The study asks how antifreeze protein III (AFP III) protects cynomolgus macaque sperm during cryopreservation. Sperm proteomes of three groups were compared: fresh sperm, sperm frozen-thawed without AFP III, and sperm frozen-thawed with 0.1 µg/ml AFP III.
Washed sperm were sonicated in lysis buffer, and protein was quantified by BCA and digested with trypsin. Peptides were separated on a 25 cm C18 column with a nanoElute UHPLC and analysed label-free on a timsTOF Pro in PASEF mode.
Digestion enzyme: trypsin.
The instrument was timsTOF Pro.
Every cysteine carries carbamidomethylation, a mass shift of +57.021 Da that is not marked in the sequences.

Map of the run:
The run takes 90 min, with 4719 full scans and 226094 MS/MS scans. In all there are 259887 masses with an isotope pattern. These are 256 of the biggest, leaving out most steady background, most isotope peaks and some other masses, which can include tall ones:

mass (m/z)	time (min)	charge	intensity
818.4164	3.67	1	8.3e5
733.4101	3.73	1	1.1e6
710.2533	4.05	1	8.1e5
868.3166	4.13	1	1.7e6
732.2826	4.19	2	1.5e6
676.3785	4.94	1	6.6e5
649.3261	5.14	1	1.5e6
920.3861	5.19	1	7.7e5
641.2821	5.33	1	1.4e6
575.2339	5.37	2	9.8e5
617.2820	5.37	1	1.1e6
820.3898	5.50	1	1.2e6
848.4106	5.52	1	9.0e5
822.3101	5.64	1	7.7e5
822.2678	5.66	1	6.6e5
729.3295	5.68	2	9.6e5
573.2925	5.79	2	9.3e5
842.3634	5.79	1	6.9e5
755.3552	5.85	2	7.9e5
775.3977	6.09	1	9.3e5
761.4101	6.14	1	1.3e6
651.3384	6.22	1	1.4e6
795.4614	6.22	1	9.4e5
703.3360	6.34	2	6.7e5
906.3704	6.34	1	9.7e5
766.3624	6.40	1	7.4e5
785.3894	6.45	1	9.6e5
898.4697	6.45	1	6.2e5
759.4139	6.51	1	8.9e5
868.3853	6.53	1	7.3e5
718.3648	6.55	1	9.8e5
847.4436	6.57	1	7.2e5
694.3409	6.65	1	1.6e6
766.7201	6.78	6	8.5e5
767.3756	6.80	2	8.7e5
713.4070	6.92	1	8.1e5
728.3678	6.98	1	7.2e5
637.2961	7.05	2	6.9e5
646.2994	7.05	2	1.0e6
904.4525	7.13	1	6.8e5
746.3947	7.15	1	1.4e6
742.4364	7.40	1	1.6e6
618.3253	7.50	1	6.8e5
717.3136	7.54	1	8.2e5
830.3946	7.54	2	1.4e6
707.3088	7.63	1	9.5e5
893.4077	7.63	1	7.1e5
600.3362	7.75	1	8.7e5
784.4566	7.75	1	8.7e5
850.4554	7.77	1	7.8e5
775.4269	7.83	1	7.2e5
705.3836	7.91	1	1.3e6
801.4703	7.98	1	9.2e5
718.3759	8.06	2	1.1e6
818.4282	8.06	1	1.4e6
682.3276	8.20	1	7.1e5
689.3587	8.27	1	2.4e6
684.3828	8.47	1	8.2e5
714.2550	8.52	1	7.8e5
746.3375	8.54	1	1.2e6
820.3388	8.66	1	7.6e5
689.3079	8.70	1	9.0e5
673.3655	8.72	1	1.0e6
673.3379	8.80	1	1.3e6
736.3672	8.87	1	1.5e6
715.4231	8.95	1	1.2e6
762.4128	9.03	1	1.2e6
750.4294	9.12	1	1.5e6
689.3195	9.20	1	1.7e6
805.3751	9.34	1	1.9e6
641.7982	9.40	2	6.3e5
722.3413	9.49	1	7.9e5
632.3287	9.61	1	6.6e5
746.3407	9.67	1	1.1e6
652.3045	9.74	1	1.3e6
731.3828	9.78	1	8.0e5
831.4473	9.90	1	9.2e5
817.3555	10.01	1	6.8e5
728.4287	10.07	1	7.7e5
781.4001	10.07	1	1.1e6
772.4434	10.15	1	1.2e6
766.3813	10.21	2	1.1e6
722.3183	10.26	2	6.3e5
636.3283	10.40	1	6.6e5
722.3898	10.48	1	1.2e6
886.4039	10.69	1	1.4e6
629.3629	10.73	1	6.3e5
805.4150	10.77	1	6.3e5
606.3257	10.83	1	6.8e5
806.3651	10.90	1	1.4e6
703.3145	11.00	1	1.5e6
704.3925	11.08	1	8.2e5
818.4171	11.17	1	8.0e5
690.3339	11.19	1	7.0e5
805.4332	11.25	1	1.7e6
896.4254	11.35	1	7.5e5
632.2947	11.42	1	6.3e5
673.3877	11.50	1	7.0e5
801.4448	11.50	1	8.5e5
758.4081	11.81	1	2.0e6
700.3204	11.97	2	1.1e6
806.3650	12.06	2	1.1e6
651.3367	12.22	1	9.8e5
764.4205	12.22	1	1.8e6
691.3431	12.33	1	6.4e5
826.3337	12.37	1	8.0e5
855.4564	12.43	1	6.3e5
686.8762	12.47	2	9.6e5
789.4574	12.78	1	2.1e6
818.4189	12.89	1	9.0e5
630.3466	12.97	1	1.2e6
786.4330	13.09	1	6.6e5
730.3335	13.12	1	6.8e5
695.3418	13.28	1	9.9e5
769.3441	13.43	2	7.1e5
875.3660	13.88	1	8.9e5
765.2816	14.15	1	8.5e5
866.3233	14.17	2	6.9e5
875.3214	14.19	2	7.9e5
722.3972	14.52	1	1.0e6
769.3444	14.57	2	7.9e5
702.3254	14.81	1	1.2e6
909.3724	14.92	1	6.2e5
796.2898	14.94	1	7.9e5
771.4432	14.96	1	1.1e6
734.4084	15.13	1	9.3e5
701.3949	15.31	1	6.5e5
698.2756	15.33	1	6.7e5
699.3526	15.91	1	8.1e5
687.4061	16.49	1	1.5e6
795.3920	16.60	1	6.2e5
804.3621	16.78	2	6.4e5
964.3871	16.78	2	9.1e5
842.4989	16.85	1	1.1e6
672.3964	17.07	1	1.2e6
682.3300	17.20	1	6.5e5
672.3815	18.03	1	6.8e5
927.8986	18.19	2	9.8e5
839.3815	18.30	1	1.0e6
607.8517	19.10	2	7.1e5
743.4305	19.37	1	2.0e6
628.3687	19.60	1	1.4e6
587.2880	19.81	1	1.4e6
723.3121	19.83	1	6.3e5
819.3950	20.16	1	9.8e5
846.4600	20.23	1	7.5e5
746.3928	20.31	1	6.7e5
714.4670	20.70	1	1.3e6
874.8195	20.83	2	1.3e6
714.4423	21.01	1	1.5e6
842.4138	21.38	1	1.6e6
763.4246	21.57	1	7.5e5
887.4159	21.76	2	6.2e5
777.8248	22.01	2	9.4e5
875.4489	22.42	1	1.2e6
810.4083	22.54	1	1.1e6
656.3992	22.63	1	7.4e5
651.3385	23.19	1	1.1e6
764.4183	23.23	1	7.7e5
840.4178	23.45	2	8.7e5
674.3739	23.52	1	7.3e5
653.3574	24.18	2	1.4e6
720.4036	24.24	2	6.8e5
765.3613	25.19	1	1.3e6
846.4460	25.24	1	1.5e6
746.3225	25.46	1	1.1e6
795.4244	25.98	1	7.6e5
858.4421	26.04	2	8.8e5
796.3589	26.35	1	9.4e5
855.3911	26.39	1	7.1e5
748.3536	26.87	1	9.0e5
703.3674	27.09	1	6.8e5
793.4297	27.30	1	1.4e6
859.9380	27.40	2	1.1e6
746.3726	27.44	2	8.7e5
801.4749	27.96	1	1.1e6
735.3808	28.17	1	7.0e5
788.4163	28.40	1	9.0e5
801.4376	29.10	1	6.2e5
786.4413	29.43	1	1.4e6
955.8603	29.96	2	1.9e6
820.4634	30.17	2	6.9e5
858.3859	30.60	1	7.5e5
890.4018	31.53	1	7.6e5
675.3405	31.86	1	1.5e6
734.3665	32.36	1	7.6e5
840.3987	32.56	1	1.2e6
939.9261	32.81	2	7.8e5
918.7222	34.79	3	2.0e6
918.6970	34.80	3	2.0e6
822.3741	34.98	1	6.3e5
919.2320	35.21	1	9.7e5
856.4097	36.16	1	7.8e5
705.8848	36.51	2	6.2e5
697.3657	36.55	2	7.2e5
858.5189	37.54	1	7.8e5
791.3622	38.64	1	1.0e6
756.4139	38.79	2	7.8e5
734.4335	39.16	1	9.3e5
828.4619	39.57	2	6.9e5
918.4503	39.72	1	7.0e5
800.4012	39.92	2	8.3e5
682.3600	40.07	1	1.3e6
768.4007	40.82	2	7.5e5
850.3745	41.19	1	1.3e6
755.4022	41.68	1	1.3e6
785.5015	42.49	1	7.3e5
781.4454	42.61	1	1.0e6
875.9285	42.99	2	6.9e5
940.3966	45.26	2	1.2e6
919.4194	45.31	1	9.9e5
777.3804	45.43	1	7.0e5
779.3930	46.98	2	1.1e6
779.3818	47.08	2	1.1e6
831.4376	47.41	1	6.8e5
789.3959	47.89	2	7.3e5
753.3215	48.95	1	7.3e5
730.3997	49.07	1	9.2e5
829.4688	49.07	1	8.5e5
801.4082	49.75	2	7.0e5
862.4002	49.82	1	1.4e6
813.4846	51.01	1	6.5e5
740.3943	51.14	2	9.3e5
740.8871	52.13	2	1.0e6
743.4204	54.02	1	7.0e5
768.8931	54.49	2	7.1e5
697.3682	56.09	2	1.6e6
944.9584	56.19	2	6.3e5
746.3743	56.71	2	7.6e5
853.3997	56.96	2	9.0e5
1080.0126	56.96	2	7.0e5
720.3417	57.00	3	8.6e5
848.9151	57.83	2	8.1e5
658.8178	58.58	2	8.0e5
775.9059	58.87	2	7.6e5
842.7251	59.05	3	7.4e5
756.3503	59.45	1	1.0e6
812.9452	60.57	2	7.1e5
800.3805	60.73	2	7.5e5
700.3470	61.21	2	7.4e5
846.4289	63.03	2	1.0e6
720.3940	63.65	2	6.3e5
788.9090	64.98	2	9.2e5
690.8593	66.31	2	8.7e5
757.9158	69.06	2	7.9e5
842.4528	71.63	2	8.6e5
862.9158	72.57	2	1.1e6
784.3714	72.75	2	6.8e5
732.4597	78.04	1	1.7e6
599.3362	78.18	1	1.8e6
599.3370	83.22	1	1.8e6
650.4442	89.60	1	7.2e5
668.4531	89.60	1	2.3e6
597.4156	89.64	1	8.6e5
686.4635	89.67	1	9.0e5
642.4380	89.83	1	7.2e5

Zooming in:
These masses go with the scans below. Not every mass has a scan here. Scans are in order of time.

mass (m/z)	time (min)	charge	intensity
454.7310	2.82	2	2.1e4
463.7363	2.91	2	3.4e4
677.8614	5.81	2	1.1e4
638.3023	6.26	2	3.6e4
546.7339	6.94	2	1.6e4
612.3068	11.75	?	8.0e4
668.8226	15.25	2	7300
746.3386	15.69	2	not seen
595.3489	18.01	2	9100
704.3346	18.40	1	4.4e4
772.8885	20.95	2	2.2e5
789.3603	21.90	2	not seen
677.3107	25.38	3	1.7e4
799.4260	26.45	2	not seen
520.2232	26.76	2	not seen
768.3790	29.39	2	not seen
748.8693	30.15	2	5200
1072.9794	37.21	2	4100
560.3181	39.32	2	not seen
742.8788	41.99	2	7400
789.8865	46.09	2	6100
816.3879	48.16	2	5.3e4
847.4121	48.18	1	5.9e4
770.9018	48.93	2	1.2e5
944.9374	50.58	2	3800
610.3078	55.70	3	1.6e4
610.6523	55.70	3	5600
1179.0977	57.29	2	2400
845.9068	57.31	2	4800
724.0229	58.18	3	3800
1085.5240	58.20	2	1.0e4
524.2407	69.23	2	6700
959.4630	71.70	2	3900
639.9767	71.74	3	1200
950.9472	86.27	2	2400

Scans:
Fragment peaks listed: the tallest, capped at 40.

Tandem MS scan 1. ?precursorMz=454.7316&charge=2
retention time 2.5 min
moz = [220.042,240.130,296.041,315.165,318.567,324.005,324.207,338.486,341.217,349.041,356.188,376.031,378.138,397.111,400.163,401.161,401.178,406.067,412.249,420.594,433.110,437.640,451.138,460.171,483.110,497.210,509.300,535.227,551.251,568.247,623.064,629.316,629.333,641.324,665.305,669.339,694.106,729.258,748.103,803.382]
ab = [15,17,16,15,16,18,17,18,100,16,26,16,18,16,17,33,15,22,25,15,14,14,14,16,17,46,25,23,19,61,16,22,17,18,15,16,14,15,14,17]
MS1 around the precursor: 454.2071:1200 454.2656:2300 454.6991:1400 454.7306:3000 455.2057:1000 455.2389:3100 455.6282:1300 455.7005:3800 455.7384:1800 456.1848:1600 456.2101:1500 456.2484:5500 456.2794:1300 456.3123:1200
Ions assigned:
mz,ion
341.217,y(3)
412.249,y(4)
509.300,y(5)
669.339,y(6)
240.130,b(2)
400.163,b(3)
497.210,b(4)
568.247,b(5)
665.305,b(6)
Rank 1: [Glu->pyro-Glu]-EKCPAPPK
ID confidence: less likely, 35%

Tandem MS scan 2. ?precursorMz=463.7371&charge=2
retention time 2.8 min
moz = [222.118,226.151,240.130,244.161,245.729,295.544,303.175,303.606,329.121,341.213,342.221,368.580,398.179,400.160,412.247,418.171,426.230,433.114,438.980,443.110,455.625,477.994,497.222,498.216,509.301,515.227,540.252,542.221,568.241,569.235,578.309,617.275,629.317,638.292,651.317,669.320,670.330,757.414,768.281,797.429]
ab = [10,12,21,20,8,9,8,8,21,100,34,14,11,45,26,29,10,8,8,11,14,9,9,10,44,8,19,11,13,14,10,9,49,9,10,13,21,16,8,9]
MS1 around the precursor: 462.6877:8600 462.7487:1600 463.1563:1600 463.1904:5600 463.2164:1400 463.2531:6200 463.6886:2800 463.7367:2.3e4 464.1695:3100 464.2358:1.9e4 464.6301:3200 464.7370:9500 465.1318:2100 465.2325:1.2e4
Ions assigned:
mz,ion
244.161,y(2)
341.213,y(3)
412.247,y(4)
509.301,y(5)
669.320,y(6)
797.429,y(7)
418.171,b(3)
515.227,b(4)
226.151,y(2)-H2O
240.130,b(2)-H2O
400.160,b(3)-H2O
497.222,b(4)-H2O
568.241,b(5)-H2O
569.235,b(5)-NH3
329.121,internal-CPA
Rank 1: EKCPAPPK
ID confidence: almost certain, 99%

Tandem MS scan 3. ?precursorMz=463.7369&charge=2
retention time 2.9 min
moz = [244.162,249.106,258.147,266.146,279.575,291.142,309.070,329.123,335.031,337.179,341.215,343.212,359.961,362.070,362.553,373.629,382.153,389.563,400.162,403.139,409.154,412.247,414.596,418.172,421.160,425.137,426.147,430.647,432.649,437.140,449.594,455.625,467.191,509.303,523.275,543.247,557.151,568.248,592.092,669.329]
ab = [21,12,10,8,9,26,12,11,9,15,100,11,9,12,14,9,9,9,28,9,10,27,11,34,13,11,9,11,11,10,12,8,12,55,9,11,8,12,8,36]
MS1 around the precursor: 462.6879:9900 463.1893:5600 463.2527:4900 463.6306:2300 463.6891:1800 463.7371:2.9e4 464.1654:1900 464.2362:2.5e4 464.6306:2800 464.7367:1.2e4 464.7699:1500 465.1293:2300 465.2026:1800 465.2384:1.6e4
Same precursor as scan 2 and at about the same time. The peaks in common include that scan's b(3), y(2), y(3), y(4), y(5) and y(6).
Ions assigned:
mz,ion
244.162,y(2)
341.215,y(3)
412.247,y(4)
509.303,y(5)
669.329,y(6)
258.147,b(2)
418.172,b(3)
400.162,b(3)-H2O
249.106,b(4)-H2O^2
568.248,b(5)-H2O
266.146,internal-PAP
329.123,internal-CPA
Rank 1: EKCPAPPK
ID confidence: almost certain, 98%

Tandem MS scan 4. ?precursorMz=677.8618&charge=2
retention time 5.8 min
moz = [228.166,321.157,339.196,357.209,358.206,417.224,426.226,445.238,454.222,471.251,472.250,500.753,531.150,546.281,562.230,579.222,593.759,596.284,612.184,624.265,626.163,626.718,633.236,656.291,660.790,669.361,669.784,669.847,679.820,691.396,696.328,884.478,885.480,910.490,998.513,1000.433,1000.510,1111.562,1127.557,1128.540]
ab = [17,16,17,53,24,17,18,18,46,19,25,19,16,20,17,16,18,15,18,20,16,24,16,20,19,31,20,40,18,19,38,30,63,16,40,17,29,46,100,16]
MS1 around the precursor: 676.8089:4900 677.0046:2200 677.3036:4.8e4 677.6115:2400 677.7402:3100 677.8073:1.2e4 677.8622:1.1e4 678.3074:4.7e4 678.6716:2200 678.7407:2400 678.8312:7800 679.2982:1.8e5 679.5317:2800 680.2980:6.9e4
Ions assigned:
mz,ion
358.206,y(3)
445.238,y(4)
546.281,y(5)
884.478,y(8)
998.513,y(9)
1127.557,y(10)
228.166,b(2)
357.209,b(3)
471.251,b(4)
910.490,b(8)
1111.562,b(10)
339.196,b(3)-H2O
454.222,b(4)-NH3
Rank 1: KVENPQLTSNPK
ID confidence: almost certain, 99%

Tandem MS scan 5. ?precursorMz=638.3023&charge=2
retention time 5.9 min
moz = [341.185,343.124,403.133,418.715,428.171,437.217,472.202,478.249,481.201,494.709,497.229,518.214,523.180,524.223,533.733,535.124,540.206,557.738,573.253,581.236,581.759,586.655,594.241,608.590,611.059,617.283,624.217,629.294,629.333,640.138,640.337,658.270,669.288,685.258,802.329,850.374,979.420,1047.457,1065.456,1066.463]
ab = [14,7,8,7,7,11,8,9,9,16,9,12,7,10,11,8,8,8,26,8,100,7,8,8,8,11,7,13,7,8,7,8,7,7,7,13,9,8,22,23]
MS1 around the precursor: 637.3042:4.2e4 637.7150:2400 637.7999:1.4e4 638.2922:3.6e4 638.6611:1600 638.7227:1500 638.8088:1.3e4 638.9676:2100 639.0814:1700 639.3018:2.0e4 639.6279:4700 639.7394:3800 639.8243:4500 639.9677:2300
Ions assigned:
mz,ion
478.249,y(4)
850.374,y(7)
1065.456,y(9)
581.759,y(10)^2
481.201,y(8)-NH3^2
1047.457,y(9)-H2O
573.253,y(10)-NH3^2
629.294,precursor-H2O^2
1066.463,y(9) 13C
Rank 1: IPSQDQEHGHK
ID confidence: more likely than not, 70%

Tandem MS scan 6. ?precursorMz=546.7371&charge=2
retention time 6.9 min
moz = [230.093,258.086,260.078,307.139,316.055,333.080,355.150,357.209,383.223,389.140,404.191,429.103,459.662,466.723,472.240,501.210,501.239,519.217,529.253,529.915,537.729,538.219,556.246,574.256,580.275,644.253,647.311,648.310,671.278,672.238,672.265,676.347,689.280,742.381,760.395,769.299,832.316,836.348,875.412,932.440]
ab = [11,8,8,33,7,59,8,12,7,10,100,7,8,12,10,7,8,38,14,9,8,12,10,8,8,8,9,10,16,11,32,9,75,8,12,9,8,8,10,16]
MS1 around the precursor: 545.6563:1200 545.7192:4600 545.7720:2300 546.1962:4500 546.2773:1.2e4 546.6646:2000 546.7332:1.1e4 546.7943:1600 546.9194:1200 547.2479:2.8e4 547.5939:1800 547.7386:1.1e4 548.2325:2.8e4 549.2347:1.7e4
Ions assigned:
mz,ion
307.139,y(2)
404.191,y(3)
519.217,y(4)
647.311,y(5)
760.395,y(6)
875.412,y(7)
932.440,y(8)
466.723,y(8)^2
333.080,b(3)
574.256,b(5)
689.280,b(6)
501.210,y(4)-H2O
742.381,y(6)-H2O
556.246,b(5)-H2O
671.278,b(6)-H2O
672.265,b(6)-NH3
769.299,b(7)-NH3
537.729,precursor-H2O^2
538.219,precursor-NH3^2
230.093,internal-PC-CO
258.086,internal-PC
357.209,internal-DLK
Rank 1: CGDLKDPCK
ID confidence: almost certain, 99%

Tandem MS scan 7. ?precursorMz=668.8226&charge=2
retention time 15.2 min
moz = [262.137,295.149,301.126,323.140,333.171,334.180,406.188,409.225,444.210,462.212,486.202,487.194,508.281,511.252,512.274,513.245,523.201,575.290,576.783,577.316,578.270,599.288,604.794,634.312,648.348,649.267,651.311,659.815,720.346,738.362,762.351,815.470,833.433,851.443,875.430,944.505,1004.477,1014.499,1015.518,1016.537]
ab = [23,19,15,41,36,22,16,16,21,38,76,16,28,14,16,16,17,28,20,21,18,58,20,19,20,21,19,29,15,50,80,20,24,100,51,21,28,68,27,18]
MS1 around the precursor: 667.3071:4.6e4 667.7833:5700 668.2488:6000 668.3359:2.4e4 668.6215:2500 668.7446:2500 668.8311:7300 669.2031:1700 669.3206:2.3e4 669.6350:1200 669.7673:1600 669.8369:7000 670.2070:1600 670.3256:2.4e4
Ions assigned:
mz,ion
262.137,y(2)
333.171,y(3)
462.212,y(4)
575.290,y(5)
738.362,y(6)
851.443,y(7)
1014.499,y(8)
604.794,y(10)^2
323.140,b(4)
486.202,b(5)
599.288,b(6)
762.351,b(7)
875.430,b(8)
1004.477,b(9)
444.210,y(4)-H2O
720.346,y(6)-H2O
833.433,y(7)-H2O
295.149,a(4)
659.815,precursor-H2O^2
301.126,internal-HY
Rank 1: AGGHYIYLEADK
ID confidence: almost certain, 99%

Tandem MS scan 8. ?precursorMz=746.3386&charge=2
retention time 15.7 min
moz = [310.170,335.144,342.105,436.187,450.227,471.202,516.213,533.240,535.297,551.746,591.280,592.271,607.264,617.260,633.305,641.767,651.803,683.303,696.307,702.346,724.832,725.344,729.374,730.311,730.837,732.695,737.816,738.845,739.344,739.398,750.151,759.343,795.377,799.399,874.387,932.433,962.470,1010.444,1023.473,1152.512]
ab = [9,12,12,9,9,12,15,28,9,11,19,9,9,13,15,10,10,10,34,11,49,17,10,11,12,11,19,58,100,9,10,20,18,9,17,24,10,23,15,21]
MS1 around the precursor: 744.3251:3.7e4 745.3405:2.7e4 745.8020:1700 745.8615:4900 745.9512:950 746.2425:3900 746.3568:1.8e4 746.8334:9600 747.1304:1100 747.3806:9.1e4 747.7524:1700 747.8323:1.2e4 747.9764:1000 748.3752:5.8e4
Ions assigned:
mz,ion
310.170,y(2)
759.343,y(6)
1010.444,y(8)
591.280,y(9)^2
Rank 1: FYK[Carbamyl]HNAAFCYK
ID confidence: about even, 40%

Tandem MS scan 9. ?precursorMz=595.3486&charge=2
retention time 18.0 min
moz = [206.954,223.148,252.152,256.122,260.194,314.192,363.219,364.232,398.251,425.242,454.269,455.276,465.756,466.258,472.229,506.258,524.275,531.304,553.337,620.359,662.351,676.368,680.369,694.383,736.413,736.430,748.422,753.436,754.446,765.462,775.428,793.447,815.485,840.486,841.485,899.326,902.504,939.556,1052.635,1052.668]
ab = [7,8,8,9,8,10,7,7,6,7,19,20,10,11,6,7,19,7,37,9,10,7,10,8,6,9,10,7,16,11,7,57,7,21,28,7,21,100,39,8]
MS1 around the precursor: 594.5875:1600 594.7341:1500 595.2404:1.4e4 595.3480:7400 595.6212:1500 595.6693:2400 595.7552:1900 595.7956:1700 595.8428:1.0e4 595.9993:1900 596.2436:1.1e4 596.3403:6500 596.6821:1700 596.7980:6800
Ions assigned:
mz,ion
260.194,y(2)
454.269,y(4)
553.337,y(5)
840.486,y(8)
939.556,y(9)
1052.635,y(10)
524.275,b(5)
736.430,b(7)
793.447,b(8)
465.756,b(9)^2
506.258,b(5)-H2O
775.428,b(8)-H2O
466.258,b(9)^2 13C
Rank 1: HIVSSIVGHLK
ID confidence: almost certain, 99%

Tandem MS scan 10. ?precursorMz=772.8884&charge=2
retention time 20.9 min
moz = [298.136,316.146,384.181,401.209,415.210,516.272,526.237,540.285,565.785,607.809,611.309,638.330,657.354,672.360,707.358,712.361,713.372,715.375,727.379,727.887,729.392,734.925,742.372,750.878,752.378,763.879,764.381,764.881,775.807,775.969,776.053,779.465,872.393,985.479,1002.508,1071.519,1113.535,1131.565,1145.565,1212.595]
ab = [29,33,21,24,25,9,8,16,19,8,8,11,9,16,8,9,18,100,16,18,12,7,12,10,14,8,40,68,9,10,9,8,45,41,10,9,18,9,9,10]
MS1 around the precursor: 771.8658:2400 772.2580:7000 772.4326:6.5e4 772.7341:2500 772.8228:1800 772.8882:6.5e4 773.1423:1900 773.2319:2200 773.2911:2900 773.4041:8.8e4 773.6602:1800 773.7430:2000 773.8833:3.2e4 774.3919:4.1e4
Ions assigned:
mz,ion
401.209,y(3)
729.392,y(6)
1002.508,y(8)
565.785,y(9)^2
715.375,y(12)^2
316.146,b(3)
415.210,b(4)
384.181,y(3)-NH3
540.285,y(4)-NH3
712.361,y(6)-NH3
872.393,y(7)-NH3
985.479,y(8)-NH3
1113.535,y(9)-NH3
1212.595,y(10)-NH3
298.136,b(3)-H2O
763.879,precursor-H2O^2
764.381,precursor-NH3^2
764.881,precursor-NH3^2 13C
Rank 1: DSIVQLCTARPER
ID confidence: almost certain, 99%

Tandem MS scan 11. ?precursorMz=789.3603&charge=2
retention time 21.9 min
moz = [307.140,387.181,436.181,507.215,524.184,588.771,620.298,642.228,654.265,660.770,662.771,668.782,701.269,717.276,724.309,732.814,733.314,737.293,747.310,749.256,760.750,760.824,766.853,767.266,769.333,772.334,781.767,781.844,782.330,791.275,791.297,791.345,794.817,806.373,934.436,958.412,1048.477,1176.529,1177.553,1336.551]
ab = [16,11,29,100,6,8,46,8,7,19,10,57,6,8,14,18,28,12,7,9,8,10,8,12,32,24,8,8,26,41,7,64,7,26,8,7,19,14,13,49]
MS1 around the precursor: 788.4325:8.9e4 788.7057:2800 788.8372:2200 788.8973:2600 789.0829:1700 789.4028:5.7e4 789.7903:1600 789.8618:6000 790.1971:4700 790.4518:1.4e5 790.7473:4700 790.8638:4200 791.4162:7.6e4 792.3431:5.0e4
Ions assigned:
mz,ion
307.140,y(2)
436.181,y(3)
507.215,y(4)
620.298,y(5)
806.373,y(6)
934.436,y(7)
1048.477,y(8)
1176.529,y(9)
588.771,y(9)^2
1336.551,y(10)
668.782,y(10)^2
732.814,y(11)^2
772.334,b(6)
958.412,b(7)
724.309,y(11)-NH3^2
733.314,y(11)^2 13C
Rank 1: IQCQNQWLAECK
ID confidence: almost certain, 99%

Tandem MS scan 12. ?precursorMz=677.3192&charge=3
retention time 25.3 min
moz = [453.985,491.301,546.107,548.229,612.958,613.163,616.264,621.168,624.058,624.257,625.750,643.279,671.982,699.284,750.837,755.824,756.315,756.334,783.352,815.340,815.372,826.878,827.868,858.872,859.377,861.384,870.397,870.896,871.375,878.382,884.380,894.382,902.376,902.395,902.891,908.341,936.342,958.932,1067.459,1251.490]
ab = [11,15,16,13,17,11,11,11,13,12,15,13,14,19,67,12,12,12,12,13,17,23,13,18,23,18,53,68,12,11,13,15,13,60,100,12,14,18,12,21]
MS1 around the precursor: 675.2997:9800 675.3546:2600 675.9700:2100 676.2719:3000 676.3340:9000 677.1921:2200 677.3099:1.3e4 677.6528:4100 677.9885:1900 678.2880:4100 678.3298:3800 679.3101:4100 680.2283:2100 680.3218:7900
Ions assigned:
mz,ion
750.837,y(13)^2
815.372,y(14)^2
858.872,y(15)^2
902.395,y(16)^2
958.932,y(17)^2
826.878,y(15)-CH4SO^2
870.397,y(16)-CH4SO^2
616.264,b(12)-H2O^2
859.377,y(15)^2 13C
870.896,y(16)-CH4SO^2 13C
902.891,y(16)^2 13C
Rank 1: LLSSEGGSHEHDINFLM[Oxidation]K
ID confidence: highly likely, 85%

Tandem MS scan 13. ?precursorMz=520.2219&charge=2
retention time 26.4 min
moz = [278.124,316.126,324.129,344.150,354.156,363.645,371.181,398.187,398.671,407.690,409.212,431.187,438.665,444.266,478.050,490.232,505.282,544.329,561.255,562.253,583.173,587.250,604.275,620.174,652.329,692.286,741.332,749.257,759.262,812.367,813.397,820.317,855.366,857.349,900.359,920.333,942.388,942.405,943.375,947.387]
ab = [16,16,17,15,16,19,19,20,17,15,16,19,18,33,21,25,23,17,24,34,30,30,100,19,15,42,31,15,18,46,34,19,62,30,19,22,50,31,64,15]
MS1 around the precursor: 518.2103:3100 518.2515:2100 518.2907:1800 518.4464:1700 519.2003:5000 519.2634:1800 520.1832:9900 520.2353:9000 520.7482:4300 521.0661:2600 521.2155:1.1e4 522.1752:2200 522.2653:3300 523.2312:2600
Ions assigned:
mz,ion
490.232,y(4)
561.255,y(5)
855.366,y(7)
942.405,y(8)
344.150,y(3)-NH3
Rank 1: PSYMAEGER
ID confidence: more likely than not, 65%

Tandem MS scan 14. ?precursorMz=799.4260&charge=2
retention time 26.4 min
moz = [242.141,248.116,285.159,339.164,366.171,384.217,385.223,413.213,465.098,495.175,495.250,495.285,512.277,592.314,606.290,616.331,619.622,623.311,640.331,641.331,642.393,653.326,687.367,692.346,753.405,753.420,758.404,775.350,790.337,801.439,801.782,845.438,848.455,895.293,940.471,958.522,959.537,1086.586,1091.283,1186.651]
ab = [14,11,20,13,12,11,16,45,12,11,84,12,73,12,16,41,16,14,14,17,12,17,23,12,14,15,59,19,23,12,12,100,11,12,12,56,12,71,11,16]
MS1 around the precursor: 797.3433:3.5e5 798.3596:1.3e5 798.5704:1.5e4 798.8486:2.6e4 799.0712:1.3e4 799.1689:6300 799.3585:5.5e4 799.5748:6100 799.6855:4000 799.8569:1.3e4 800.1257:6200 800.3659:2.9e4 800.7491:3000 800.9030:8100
Ions assigned:
mz,ion
616.331,y(5)
687.367,y(6)
758.404,y(7)
845.438,y(8)
958.522,y(9)
1086.586,y(10)
285.159,b(3)
413.213,b(4)
512.277,b(5)
640.331,b(6)
753.420,b(7)
495.250,b(5)-NH3
623.311,b(6)-NH3
Rank 1: GNLQVQISAAQNQVK
ID confidence: almost certain, 99%

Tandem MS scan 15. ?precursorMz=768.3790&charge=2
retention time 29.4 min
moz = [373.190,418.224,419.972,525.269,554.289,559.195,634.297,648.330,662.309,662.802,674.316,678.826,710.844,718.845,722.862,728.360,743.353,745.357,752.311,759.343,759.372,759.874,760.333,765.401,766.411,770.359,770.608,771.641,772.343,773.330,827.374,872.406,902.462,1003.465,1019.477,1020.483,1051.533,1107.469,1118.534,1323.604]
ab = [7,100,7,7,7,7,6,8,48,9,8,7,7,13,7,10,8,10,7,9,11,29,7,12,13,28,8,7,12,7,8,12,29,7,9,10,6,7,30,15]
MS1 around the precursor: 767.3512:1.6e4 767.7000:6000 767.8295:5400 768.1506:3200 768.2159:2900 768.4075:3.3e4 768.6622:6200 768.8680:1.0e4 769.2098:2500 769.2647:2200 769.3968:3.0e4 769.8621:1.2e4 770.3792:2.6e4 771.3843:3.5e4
Ions assigned:
mz,ion
418.224,y(4)
765.401,y(7)
902.462,y(8)
525.269,y(9)^2
1323.604,y(11)
662.309,y(11)^2
718.845,y(12)^2
373.190,b(3)
634.297,b(5)
872.406,b(7)
1019.477,b(8)
1118.534,b(9)
759.372,precursor-H2O^2
759.874,precursor-NH3^2
1020.483,b(8) 13C
Rank 1: VLCNFHTFVPSSK
ID confidence: almost certain, 99%

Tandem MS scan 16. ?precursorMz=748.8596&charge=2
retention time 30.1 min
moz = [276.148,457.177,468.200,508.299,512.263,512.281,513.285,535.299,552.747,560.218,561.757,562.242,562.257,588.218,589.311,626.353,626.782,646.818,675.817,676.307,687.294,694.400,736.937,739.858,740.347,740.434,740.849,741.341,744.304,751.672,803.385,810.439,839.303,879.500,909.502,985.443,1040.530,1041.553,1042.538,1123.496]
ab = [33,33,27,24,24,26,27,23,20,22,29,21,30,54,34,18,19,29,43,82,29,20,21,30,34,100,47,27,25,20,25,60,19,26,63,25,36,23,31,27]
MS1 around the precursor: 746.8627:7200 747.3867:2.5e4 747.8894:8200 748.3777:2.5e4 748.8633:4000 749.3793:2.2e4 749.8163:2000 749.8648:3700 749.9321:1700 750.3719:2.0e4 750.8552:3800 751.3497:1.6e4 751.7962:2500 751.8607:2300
Ions assigned:
mz,ion
276.148,y(2)
512.281,y(4)
810.439,y(7)
909.502,y(8)
1040.530,y(9)
589.311,y(10)^2
646.818,y(11)^2
457.177,b(4)
588.218,b(5)
687.294,b(6)
744.304,b(7)
985.443,b(9)
561.757,b(10)^2
675.817,b(12)^2
512.263,y(9)-NH3^2
552.747,b(10)-H2O^2
739.858,precursor-H2O^2
740.347,precursor-NH3^2
562.257,b(10)^2 13C
740.849,precursor-NH3^2 13C
Rank 1: GFDHMVGLQHVEK
ID confidence: almost certain, 99%

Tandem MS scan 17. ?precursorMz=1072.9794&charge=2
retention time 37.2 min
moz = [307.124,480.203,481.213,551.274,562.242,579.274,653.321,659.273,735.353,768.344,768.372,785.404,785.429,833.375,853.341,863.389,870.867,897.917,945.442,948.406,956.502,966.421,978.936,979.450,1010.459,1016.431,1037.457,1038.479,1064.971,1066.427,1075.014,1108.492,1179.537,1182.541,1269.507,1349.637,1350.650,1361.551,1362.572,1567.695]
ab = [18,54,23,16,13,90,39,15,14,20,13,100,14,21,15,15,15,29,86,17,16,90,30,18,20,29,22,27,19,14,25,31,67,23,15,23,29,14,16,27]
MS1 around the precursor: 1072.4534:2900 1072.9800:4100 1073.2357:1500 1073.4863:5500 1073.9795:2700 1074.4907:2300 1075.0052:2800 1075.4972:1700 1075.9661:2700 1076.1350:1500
Ions assigned:
mz,ion
785.404,y(7)
945.442,y(8)
1108.492,y(9)
1179.537,y(10)
1349.637,y(12)
833.375,y(15)^2
978.936,y(17)^2
480.203,b(4)
579.274,b(5)
853.341,b(8)
966.421,b(9)
1037.457,b(10)
768.372,y(7)-NH3
562.242,b(5)-NH3
948.406,b(9)-H2O
551.274,a(5)
1350.650,y(12) 13C
Rank 1: STYQVGCGIAYCPNQDALK
ID confidence: almost certain, 99%

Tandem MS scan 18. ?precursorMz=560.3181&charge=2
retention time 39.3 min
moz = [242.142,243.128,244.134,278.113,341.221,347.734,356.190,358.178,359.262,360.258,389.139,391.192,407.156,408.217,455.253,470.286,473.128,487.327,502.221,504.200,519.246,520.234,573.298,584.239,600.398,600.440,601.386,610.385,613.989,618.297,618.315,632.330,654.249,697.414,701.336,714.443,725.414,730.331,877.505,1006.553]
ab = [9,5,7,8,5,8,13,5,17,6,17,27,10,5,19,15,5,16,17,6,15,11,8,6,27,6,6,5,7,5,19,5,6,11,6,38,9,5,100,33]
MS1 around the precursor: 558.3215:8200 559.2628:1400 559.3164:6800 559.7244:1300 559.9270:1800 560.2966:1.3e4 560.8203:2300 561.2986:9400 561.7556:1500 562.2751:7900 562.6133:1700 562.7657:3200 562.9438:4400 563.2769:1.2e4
Ions assigned:
mz,ion
359.262,y(3)
600.398,y(5)
714.443,y(6)
877.505,y(7)
1006.553,y(8)
243.128,b(2)
520.234,b(4)
470.286,y(4)-NH3
697.414,y(6)-NH3
502.221,b(4)-H2O
278.113,internal-YN
356.190,internal-NLQ
391.192,internal-YNL
455.253,internal-NLQV
Rank 1: LEYNLQVLK
ID confidence: almost certain, 99%

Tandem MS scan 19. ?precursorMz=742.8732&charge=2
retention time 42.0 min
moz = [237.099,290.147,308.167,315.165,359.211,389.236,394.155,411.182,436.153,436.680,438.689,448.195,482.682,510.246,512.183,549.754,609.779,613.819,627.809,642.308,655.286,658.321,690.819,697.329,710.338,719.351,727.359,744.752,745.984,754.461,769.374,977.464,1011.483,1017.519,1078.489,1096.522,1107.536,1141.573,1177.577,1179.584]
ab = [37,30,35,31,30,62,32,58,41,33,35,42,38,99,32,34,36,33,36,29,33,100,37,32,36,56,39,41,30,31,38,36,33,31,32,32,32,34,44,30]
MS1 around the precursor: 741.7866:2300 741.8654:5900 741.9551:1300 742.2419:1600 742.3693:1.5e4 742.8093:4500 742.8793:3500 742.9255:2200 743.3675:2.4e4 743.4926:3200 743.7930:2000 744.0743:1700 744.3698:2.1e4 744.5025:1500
Ions assigned: no ion series assigned
Rank 1: unassigned

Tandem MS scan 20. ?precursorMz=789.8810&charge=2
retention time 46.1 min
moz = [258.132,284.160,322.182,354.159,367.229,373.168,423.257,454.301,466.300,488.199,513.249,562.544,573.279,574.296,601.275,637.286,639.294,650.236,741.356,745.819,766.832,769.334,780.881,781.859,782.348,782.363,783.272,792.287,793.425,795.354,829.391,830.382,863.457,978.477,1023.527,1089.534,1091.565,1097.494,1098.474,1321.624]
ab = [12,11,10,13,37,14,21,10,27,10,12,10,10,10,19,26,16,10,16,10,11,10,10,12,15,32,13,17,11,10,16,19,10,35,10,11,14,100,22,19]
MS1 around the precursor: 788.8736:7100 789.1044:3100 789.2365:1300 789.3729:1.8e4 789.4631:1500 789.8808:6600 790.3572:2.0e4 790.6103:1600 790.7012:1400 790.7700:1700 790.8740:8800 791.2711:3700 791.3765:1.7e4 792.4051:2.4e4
Ions assigned:
mz,ion
322.182,y(2)
637.286,y(5)
863.457,y(7)
978.477,y(8)
1091.565,y(9)
1321.624,y(11)
373.168,b(3)
488.199,b(4)
601.275,b(5)
829.391,b(7)
573.279,a(5)
780.881,precursor-H2O^2
Rank 1: KEDDIDLLGEEFR
ID confidence: almost certain, 99%

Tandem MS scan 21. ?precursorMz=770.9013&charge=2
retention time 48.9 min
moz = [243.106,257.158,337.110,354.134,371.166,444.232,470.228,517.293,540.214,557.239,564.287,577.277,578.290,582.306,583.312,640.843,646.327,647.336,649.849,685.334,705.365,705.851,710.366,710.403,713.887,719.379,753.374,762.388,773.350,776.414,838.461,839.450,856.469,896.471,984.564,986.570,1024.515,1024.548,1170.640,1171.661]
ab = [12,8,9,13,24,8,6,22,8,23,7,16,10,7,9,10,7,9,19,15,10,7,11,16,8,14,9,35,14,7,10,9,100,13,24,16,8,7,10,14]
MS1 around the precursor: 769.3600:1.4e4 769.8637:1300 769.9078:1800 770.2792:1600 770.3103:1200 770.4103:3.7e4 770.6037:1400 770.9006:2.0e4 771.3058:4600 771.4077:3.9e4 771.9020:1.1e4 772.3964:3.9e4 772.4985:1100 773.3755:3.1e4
Ions assigned:
mz,ion
517.293,y(4)
646.327,y(5)
856.469,y(7)
984.564,y(8)
1170.640,y(9)
649.849,y(10)^2
713.887,y(11)^2
243.106,b(2)
371.166,b(3)
557.239,b(4)
685.334,b(5)
1024.515,b(8)
577.277,b(9)^2
257.158,y(2)-H2O
838.461,y(7)-H2O
839.450,y(7)-NH3
640.843,y(10)-H2O^2
705.365,y(11)-NH3^2
354.134,b(3)-NH3
540.214,b(4)-NH3
762.388,precursor-NH3^2
582.306,internal-PIEEL
710.366,internal-PIEELQ
Rank 1: NQQWKPIEELQK
ID confidence: almost certain, 99%

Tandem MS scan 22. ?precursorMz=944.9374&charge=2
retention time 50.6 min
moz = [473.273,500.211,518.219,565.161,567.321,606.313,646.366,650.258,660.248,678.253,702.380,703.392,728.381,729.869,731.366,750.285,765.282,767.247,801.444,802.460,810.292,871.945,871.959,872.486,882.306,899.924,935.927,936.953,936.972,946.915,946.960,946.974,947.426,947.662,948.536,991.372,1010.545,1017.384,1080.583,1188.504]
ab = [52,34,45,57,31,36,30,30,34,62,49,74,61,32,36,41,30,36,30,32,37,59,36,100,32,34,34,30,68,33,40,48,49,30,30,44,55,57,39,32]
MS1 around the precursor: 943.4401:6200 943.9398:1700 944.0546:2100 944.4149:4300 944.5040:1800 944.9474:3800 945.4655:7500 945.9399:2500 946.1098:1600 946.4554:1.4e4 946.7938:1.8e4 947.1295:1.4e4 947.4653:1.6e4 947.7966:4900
Ions assigned:
mz,ion
473.273,y(4)
702.380,y(6)
801.444,y(7)
872.486,y(8)
1080.583,y(10)
606.313,y(11)^2
728.381,y(13)^2
565.161,b(5)
678.253,b(6)
1017.384,b(9)
660.248,b(6)-H2O
650.258,a(6)
935.927,precursor-H2O^2
Rank 1: GCSEMLMAHAVTQLANR
ID confidence: highly likely, 90%

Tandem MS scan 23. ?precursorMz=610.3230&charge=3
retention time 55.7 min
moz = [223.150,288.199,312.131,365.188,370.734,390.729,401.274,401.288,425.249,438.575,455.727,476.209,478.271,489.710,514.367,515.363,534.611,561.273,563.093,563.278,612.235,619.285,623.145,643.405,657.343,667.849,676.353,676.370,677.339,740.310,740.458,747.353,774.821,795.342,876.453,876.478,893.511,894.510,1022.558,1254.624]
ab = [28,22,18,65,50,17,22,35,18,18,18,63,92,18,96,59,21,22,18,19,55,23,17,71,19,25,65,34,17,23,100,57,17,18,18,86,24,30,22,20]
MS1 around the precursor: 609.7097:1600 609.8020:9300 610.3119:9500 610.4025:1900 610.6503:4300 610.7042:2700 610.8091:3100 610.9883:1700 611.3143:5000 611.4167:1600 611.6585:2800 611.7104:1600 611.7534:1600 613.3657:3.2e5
Ions assigned:
mz,ion
288.199,y(2)
401.288,y(3)
514.367,y(4)
643.405,y(5)
740.458,y(6)
370.734,y(6)^2
1022.558,y(9)
1254.624,y(11)
676.353,y(12)^2
534.611,y(14)^3
365.188,b(3)
478.271,b(4)
676.370,b(6)
390.729,y(7)-NH3^2
893.511,y(8)-H2O
894.510,y(8)-NH3
667.849,y(12)-NH3^2
612.235,internal-PTME[Dehydrated]NG
Rank 1: NLHIPTME[Dehydrated]NGPELILR
ID confidence: about even, 40%

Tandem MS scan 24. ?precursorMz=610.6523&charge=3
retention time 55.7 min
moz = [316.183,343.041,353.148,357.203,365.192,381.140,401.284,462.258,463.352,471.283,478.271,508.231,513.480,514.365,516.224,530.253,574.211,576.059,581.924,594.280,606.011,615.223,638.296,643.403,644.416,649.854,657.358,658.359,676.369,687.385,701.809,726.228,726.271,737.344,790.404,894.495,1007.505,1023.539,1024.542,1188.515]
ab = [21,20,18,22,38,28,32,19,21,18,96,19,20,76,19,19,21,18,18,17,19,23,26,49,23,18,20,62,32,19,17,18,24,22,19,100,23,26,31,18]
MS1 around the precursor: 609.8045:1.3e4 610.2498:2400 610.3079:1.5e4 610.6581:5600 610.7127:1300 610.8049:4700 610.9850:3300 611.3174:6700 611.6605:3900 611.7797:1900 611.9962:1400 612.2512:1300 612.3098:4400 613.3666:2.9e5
Ions assigned:
mz,ion
401.284,y(3)
514.365,y(4)
643.403,y(5)
894.495,y(8)
1023.539,y(9)
365.192,b(3)
478.271,b(4)
676.369,b(6)
594.280,b(11)^2
658.359,b(6)-H2O
508.231,b(9)-H2O^2
1024.542,y(9) 13C
Rank 1: NLHIPTMEN[Ammonia-loss]GPELILR
ID confidence: more likely than not, 70%

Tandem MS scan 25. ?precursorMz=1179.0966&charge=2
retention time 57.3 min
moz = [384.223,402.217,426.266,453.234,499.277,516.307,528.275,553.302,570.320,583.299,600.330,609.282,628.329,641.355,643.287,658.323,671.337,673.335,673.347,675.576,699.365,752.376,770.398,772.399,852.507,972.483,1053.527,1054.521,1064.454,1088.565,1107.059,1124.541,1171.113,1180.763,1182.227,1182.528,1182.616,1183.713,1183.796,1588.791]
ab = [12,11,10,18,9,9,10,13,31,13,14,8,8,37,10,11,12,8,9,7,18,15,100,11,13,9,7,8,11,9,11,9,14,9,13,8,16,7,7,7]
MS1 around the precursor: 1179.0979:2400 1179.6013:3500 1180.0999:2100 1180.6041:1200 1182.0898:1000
Ions assigned:
mz,ion
516.307,y(4)
570.320,b(6)
641.355,b(7)
770.398,b(8)
1053.527,b(10)
384.223,internal-QIAA
1054.521,b(10) 13C
Rank 1: VSQIAAAEPWPENATLYQQLK
ID confidence: highly likely, 85%

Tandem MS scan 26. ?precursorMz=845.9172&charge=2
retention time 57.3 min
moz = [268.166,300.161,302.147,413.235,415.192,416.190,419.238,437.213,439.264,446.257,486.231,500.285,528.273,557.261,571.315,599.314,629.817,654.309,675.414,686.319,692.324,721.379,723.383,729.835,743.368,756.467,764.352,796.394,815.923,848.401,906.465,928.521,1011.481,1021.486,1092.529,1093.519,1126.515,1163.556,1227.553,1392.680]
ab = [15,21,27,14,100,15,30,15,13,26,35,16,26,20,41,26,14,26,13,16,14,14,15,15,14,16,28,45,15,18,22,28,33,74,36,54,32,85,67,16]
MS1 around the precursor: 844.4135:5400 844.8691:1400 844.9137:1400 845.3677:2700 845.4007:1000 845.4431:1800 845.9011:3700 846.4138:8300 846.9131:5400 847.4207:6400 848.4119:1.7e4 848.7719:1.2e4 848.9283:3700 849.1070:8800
Ions assigned:
mz,ion
446.257,y(4)
721.379,y(6)
906.465,y(8)
1021.486,y(9)
1092.529,y(10)
1163.556,y(11)
415.192,b(3)
528.273,b(4)
599.314,b(5)
629.817,y(12)-H2O^2
1227.553,b(11)-H2O
500.285,a(4)
571.315,a(5)
486.231,internal-WDLA
Rank 1: LWDLAADGQQFGEIK
ID confidence: almost certain, 99%

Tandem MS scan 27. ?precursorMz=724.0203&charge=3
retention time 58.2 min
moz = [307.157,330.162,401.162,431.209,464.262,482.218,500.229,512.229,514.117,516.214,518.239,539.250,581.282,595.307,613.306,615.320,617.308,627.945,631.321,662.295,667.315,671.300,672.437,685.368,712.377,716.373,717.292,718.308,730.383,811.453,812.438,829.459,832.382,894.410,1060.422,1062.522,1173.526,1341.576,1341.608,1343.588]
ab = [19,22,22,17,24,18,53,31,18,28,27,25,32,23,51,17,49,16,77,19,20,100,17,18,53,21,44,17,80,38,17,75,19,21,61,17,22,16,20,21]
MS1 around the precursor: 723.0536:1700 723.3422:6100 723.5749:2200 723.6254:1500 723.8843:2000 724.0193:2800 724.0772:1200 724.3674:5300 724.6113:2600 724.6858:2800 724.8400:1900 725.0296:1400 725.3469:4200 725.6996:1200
Ions assigned:
mz,ion
516.214,y(4)
717.292,y(6)
1060.422,y(9)
1173.526,y(10)
1341.608,y(12)
671.300,y(12)^2
631.321,b(6)
730.383,b(7)
829.459,b(8)
662.295,y(12)-H2O^2
613.306,b(6)-H2O
712.377,b(7)-H2O
811.453,b(8)-H2O
330.162,internal-TEV
431.209,internal-TTEV
512.229,internal-PALDD
Rank 1: IVSTTEVVPALDDLNSHVTC
ID confidence: highly likely, 90%

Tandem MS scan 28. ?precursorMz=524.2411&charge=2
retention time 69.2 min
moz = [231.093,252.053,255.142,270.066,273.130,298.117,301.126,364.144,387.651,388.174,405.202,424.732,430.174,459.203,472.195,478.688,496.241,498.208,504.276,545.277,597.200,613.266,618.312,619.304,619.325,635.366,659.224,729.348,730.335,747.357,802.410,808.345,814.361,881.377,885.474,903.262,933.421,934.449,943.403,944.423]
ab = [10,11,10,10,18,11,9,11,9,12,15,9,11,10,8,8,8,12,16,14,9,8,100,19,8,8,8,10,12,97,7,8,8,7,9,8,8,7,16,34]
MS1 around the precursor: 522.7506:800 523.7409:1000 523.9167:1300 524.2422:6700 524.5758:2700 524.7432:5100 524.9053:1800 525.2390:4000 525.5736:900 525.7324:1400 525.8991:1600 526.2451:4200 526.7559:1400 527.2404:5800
Ions assigned:
mz,ion
405.202,y(3)
504.276,y(4)
618.312,y(5)
747.357,y(6)
933.421,y(7)
301.126,b(2)
430.174,b(3)
388.174,y(3)-NH3
729.348,y(6)-H2O
730.335,y(6)-NH3
273.130,a(2)
231.093,internal-TE
Rank 1: NWENVTER
ID confidence: almost certain, 98%

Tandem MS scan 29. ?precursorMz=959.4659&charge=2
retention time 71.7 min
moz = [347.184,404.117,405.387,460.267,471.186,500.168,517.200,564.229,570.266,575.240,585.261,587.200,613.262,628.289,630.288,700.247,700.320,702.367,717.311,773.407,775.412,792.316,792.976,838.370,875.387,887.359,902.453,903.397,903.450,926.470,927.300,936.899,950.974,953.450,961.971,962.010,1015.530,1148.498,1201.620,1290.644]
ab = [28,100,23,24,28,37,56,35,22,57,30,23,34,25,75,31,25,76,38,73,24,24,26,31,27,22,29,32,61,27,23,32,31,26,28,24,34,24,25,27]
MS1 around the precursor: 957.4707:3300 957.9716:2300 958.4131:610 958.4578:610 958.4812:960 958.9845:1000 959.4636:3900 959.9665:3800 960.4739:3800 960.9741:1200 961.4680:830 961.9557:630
Ions assigned:
mz,ion
347.184,y(3)
460.267,y(4)
702.367,y(6)
773.407,y(7)
902.453,y(8)
1015.530,y(9)
1201.620,y(10)
404.117,b(3)
517.200,b(4)
630.288,b(5)
717.311,b(6)
903.397,b(7)
500.168,b(4)-NH3
613.262,b(5)-NH3
950.974,precursor-NH3^2
Rank 1: CNELLSWLEANQLAEK
ID confidence: almost certain, 99%

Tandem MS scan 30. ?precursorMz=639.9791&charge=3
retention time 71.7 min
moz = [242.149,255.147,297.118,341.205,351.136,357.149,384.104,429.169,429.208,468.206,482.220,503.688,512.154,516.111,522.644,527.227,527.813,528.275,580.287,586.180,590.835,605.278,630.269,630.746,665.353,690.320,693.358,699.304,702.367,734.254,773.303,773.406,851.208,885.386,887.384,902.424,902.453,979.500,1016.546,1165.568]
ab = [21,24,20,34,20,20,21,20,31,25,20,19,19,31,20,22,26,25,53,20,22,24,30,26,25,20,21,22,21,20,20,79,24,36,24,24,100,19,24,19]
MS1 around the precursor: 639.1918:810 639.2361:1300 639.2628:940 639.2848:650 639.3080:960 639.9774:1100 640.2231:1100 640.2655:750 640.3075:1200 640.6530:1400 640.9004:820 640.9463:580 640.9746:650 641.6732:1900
The same neutral mass as scan 29, at another charge and at about the same time. Recurring here: that scan's y(6), y(7) and y(8).
Ions assigned:
mz,ion
702.367,y(6)
773.406,y(7)
902.453,y(8)
699.304,b(6)-H2O
885.386,b(7)-H2O
Rank 1: CNELLSWLEANQLAEK
ID confidence: about even, 60%

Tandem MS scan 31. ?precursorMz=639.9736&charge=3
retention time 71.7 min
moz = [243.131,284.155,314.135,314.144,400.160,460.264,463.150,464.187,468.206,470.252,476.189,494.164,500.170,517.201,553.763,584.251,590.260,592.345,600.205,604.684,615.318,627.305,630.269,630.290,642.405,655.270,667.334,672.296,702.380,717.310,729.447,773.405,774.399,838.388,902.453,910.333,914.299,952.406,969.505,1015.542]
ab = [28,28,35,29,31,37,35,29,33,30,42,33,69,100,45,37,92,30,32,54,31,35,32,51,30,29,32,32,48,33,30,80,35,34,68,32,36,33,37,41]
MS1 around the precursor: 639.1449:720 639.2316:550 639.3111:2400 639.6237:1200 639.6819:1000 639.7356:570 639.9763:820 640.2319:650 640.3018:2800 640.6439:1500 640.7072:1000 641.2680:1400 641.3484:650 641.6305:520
The same neutral mass as scan 29, in a different charge state and at about the same time. The peaks in common include that scan's b(4), b(5), b(6), y(6), y(7), y(8) and y(9).
Ions assigned:
mz,ion
702.380,y(6)
773.405,y(7)
902.453,y(8)
1015.542,y(9)
517.201,b(4)
630.290,b(5)
717.310,b(6)
500.170,b(4)-NH3
314.144,internal-ANQ
Rank 1: CNELLSWLEANQLAEK
ID confidence: highly likely, 90%

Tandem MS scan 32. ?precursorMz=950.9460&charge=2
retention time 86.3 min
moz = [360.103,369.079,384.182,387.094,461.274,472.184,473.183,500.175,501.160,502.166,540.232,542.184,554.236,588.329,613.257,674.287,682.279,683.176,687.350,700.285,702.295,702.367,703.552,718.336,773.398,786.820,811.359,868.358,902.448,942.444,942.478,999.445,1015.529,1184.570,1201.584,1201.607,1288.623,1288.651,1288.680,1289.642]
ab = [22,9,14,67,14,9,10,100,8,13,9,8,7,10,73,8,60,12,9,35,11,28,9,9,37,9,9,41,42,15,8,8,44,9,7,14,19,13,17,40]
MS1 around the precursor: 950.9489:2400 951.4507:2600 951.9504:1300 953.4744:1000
Relative to scan 31, this peptide measures about 17.02 Da lighter. The peaks in common include that scan's y(6), y(7), y(8) and y(9). Moved by the same mass: scan 31's b(4) to 500.175, b(5) to 613.257, b(6) to 700.285.
Ions assigned:
mz,ion
588.329,y(5)
702.367,y(6)
773.398,y(7)
902.448,y(8)
1015.529,y(9)
1201.607,y(10)
1288.651,y(11)
387.094,b(3)
500.175,b(4)
613.257,b(5)
700.285,b(6)
999.445,b(8)
1184.570,y(10)-NH3
369.079,b(3)-H2O
682.279,b(6)-H2O
868.358,b(7)-H2O
942.444,precursor-NH3^2
Rank 1: CN[Ammonia-loss]ELLSWLEANQLAEK
ID confidence: more likely than not, 75%

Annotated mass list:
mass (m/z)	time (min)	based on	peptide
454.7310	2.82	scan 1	[Glu->pyro-Glu]-EKCPAPPK (only a guess)
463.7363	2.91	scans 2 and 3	EKCPAPPK
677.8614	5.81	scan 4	KVENPQLTSNPK
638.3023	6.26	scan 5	IPSQDQEHGHK (uncertain)
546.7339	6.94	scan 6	CGDLKDPCK
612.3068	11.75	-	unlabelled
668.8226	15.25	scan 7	AGGHYIYLEADK
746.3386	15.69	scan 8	FYK[Carbamyl]HNAAFCYK (only a guess)
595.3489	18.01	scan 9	HIVSSIVGHLK
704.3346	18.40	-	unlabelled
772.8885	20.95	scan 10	DSIVQLCTARPER
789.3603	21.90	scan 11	IQCQNQWLAECK
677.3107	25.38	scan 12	LLSSEGGSHEHDINFLM[Oxidation]K
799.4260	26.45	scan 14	GNLQVQISAAQNQVK
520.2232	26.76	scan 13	PSYMAEGER (uncertain)
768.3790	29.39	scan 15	VLCNFHTFVPSSK
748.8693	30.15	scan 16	GFDHMVGLQHVEK
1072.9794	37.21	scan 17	STYQVGCGIAYCPNQDALK
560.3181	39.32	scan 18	LEYNLQVLK
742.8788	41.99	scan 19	unlabelled
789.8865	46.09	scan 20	KEDDIDLLGEEFR
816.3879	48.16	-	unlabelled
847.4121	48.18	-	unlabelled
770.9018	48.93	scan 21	NQQWKPIEELQK
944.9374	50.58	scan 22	GCSEMLMAHAVTQLANR
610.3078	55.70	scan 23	NLHIPTME[Dehydrated]NGPELILR (only a guess)
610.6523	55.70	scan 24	NLHIPTMEN[Ammonia-loss]GPELILR (uncertain)
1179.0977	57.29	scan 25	VSQIAAAEPWPENATLYQQLK
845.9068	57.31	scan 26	LWDLAADGQQFGEIK
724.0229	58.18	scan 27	IVSTTEVVPALDDLNSHVTC
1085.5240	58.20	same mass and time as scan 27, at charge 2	IVSTTEVVPALDDLNSHVTC
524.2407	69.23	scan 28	NWENVTER
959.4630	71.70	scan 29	CNELLSWLEANQLAEK
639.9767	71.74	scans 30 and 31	CNELLSWLEANQLAEK
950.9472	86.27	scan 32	CN[Ammonia-loss]ELLSWLEANQLAEK (uncertain)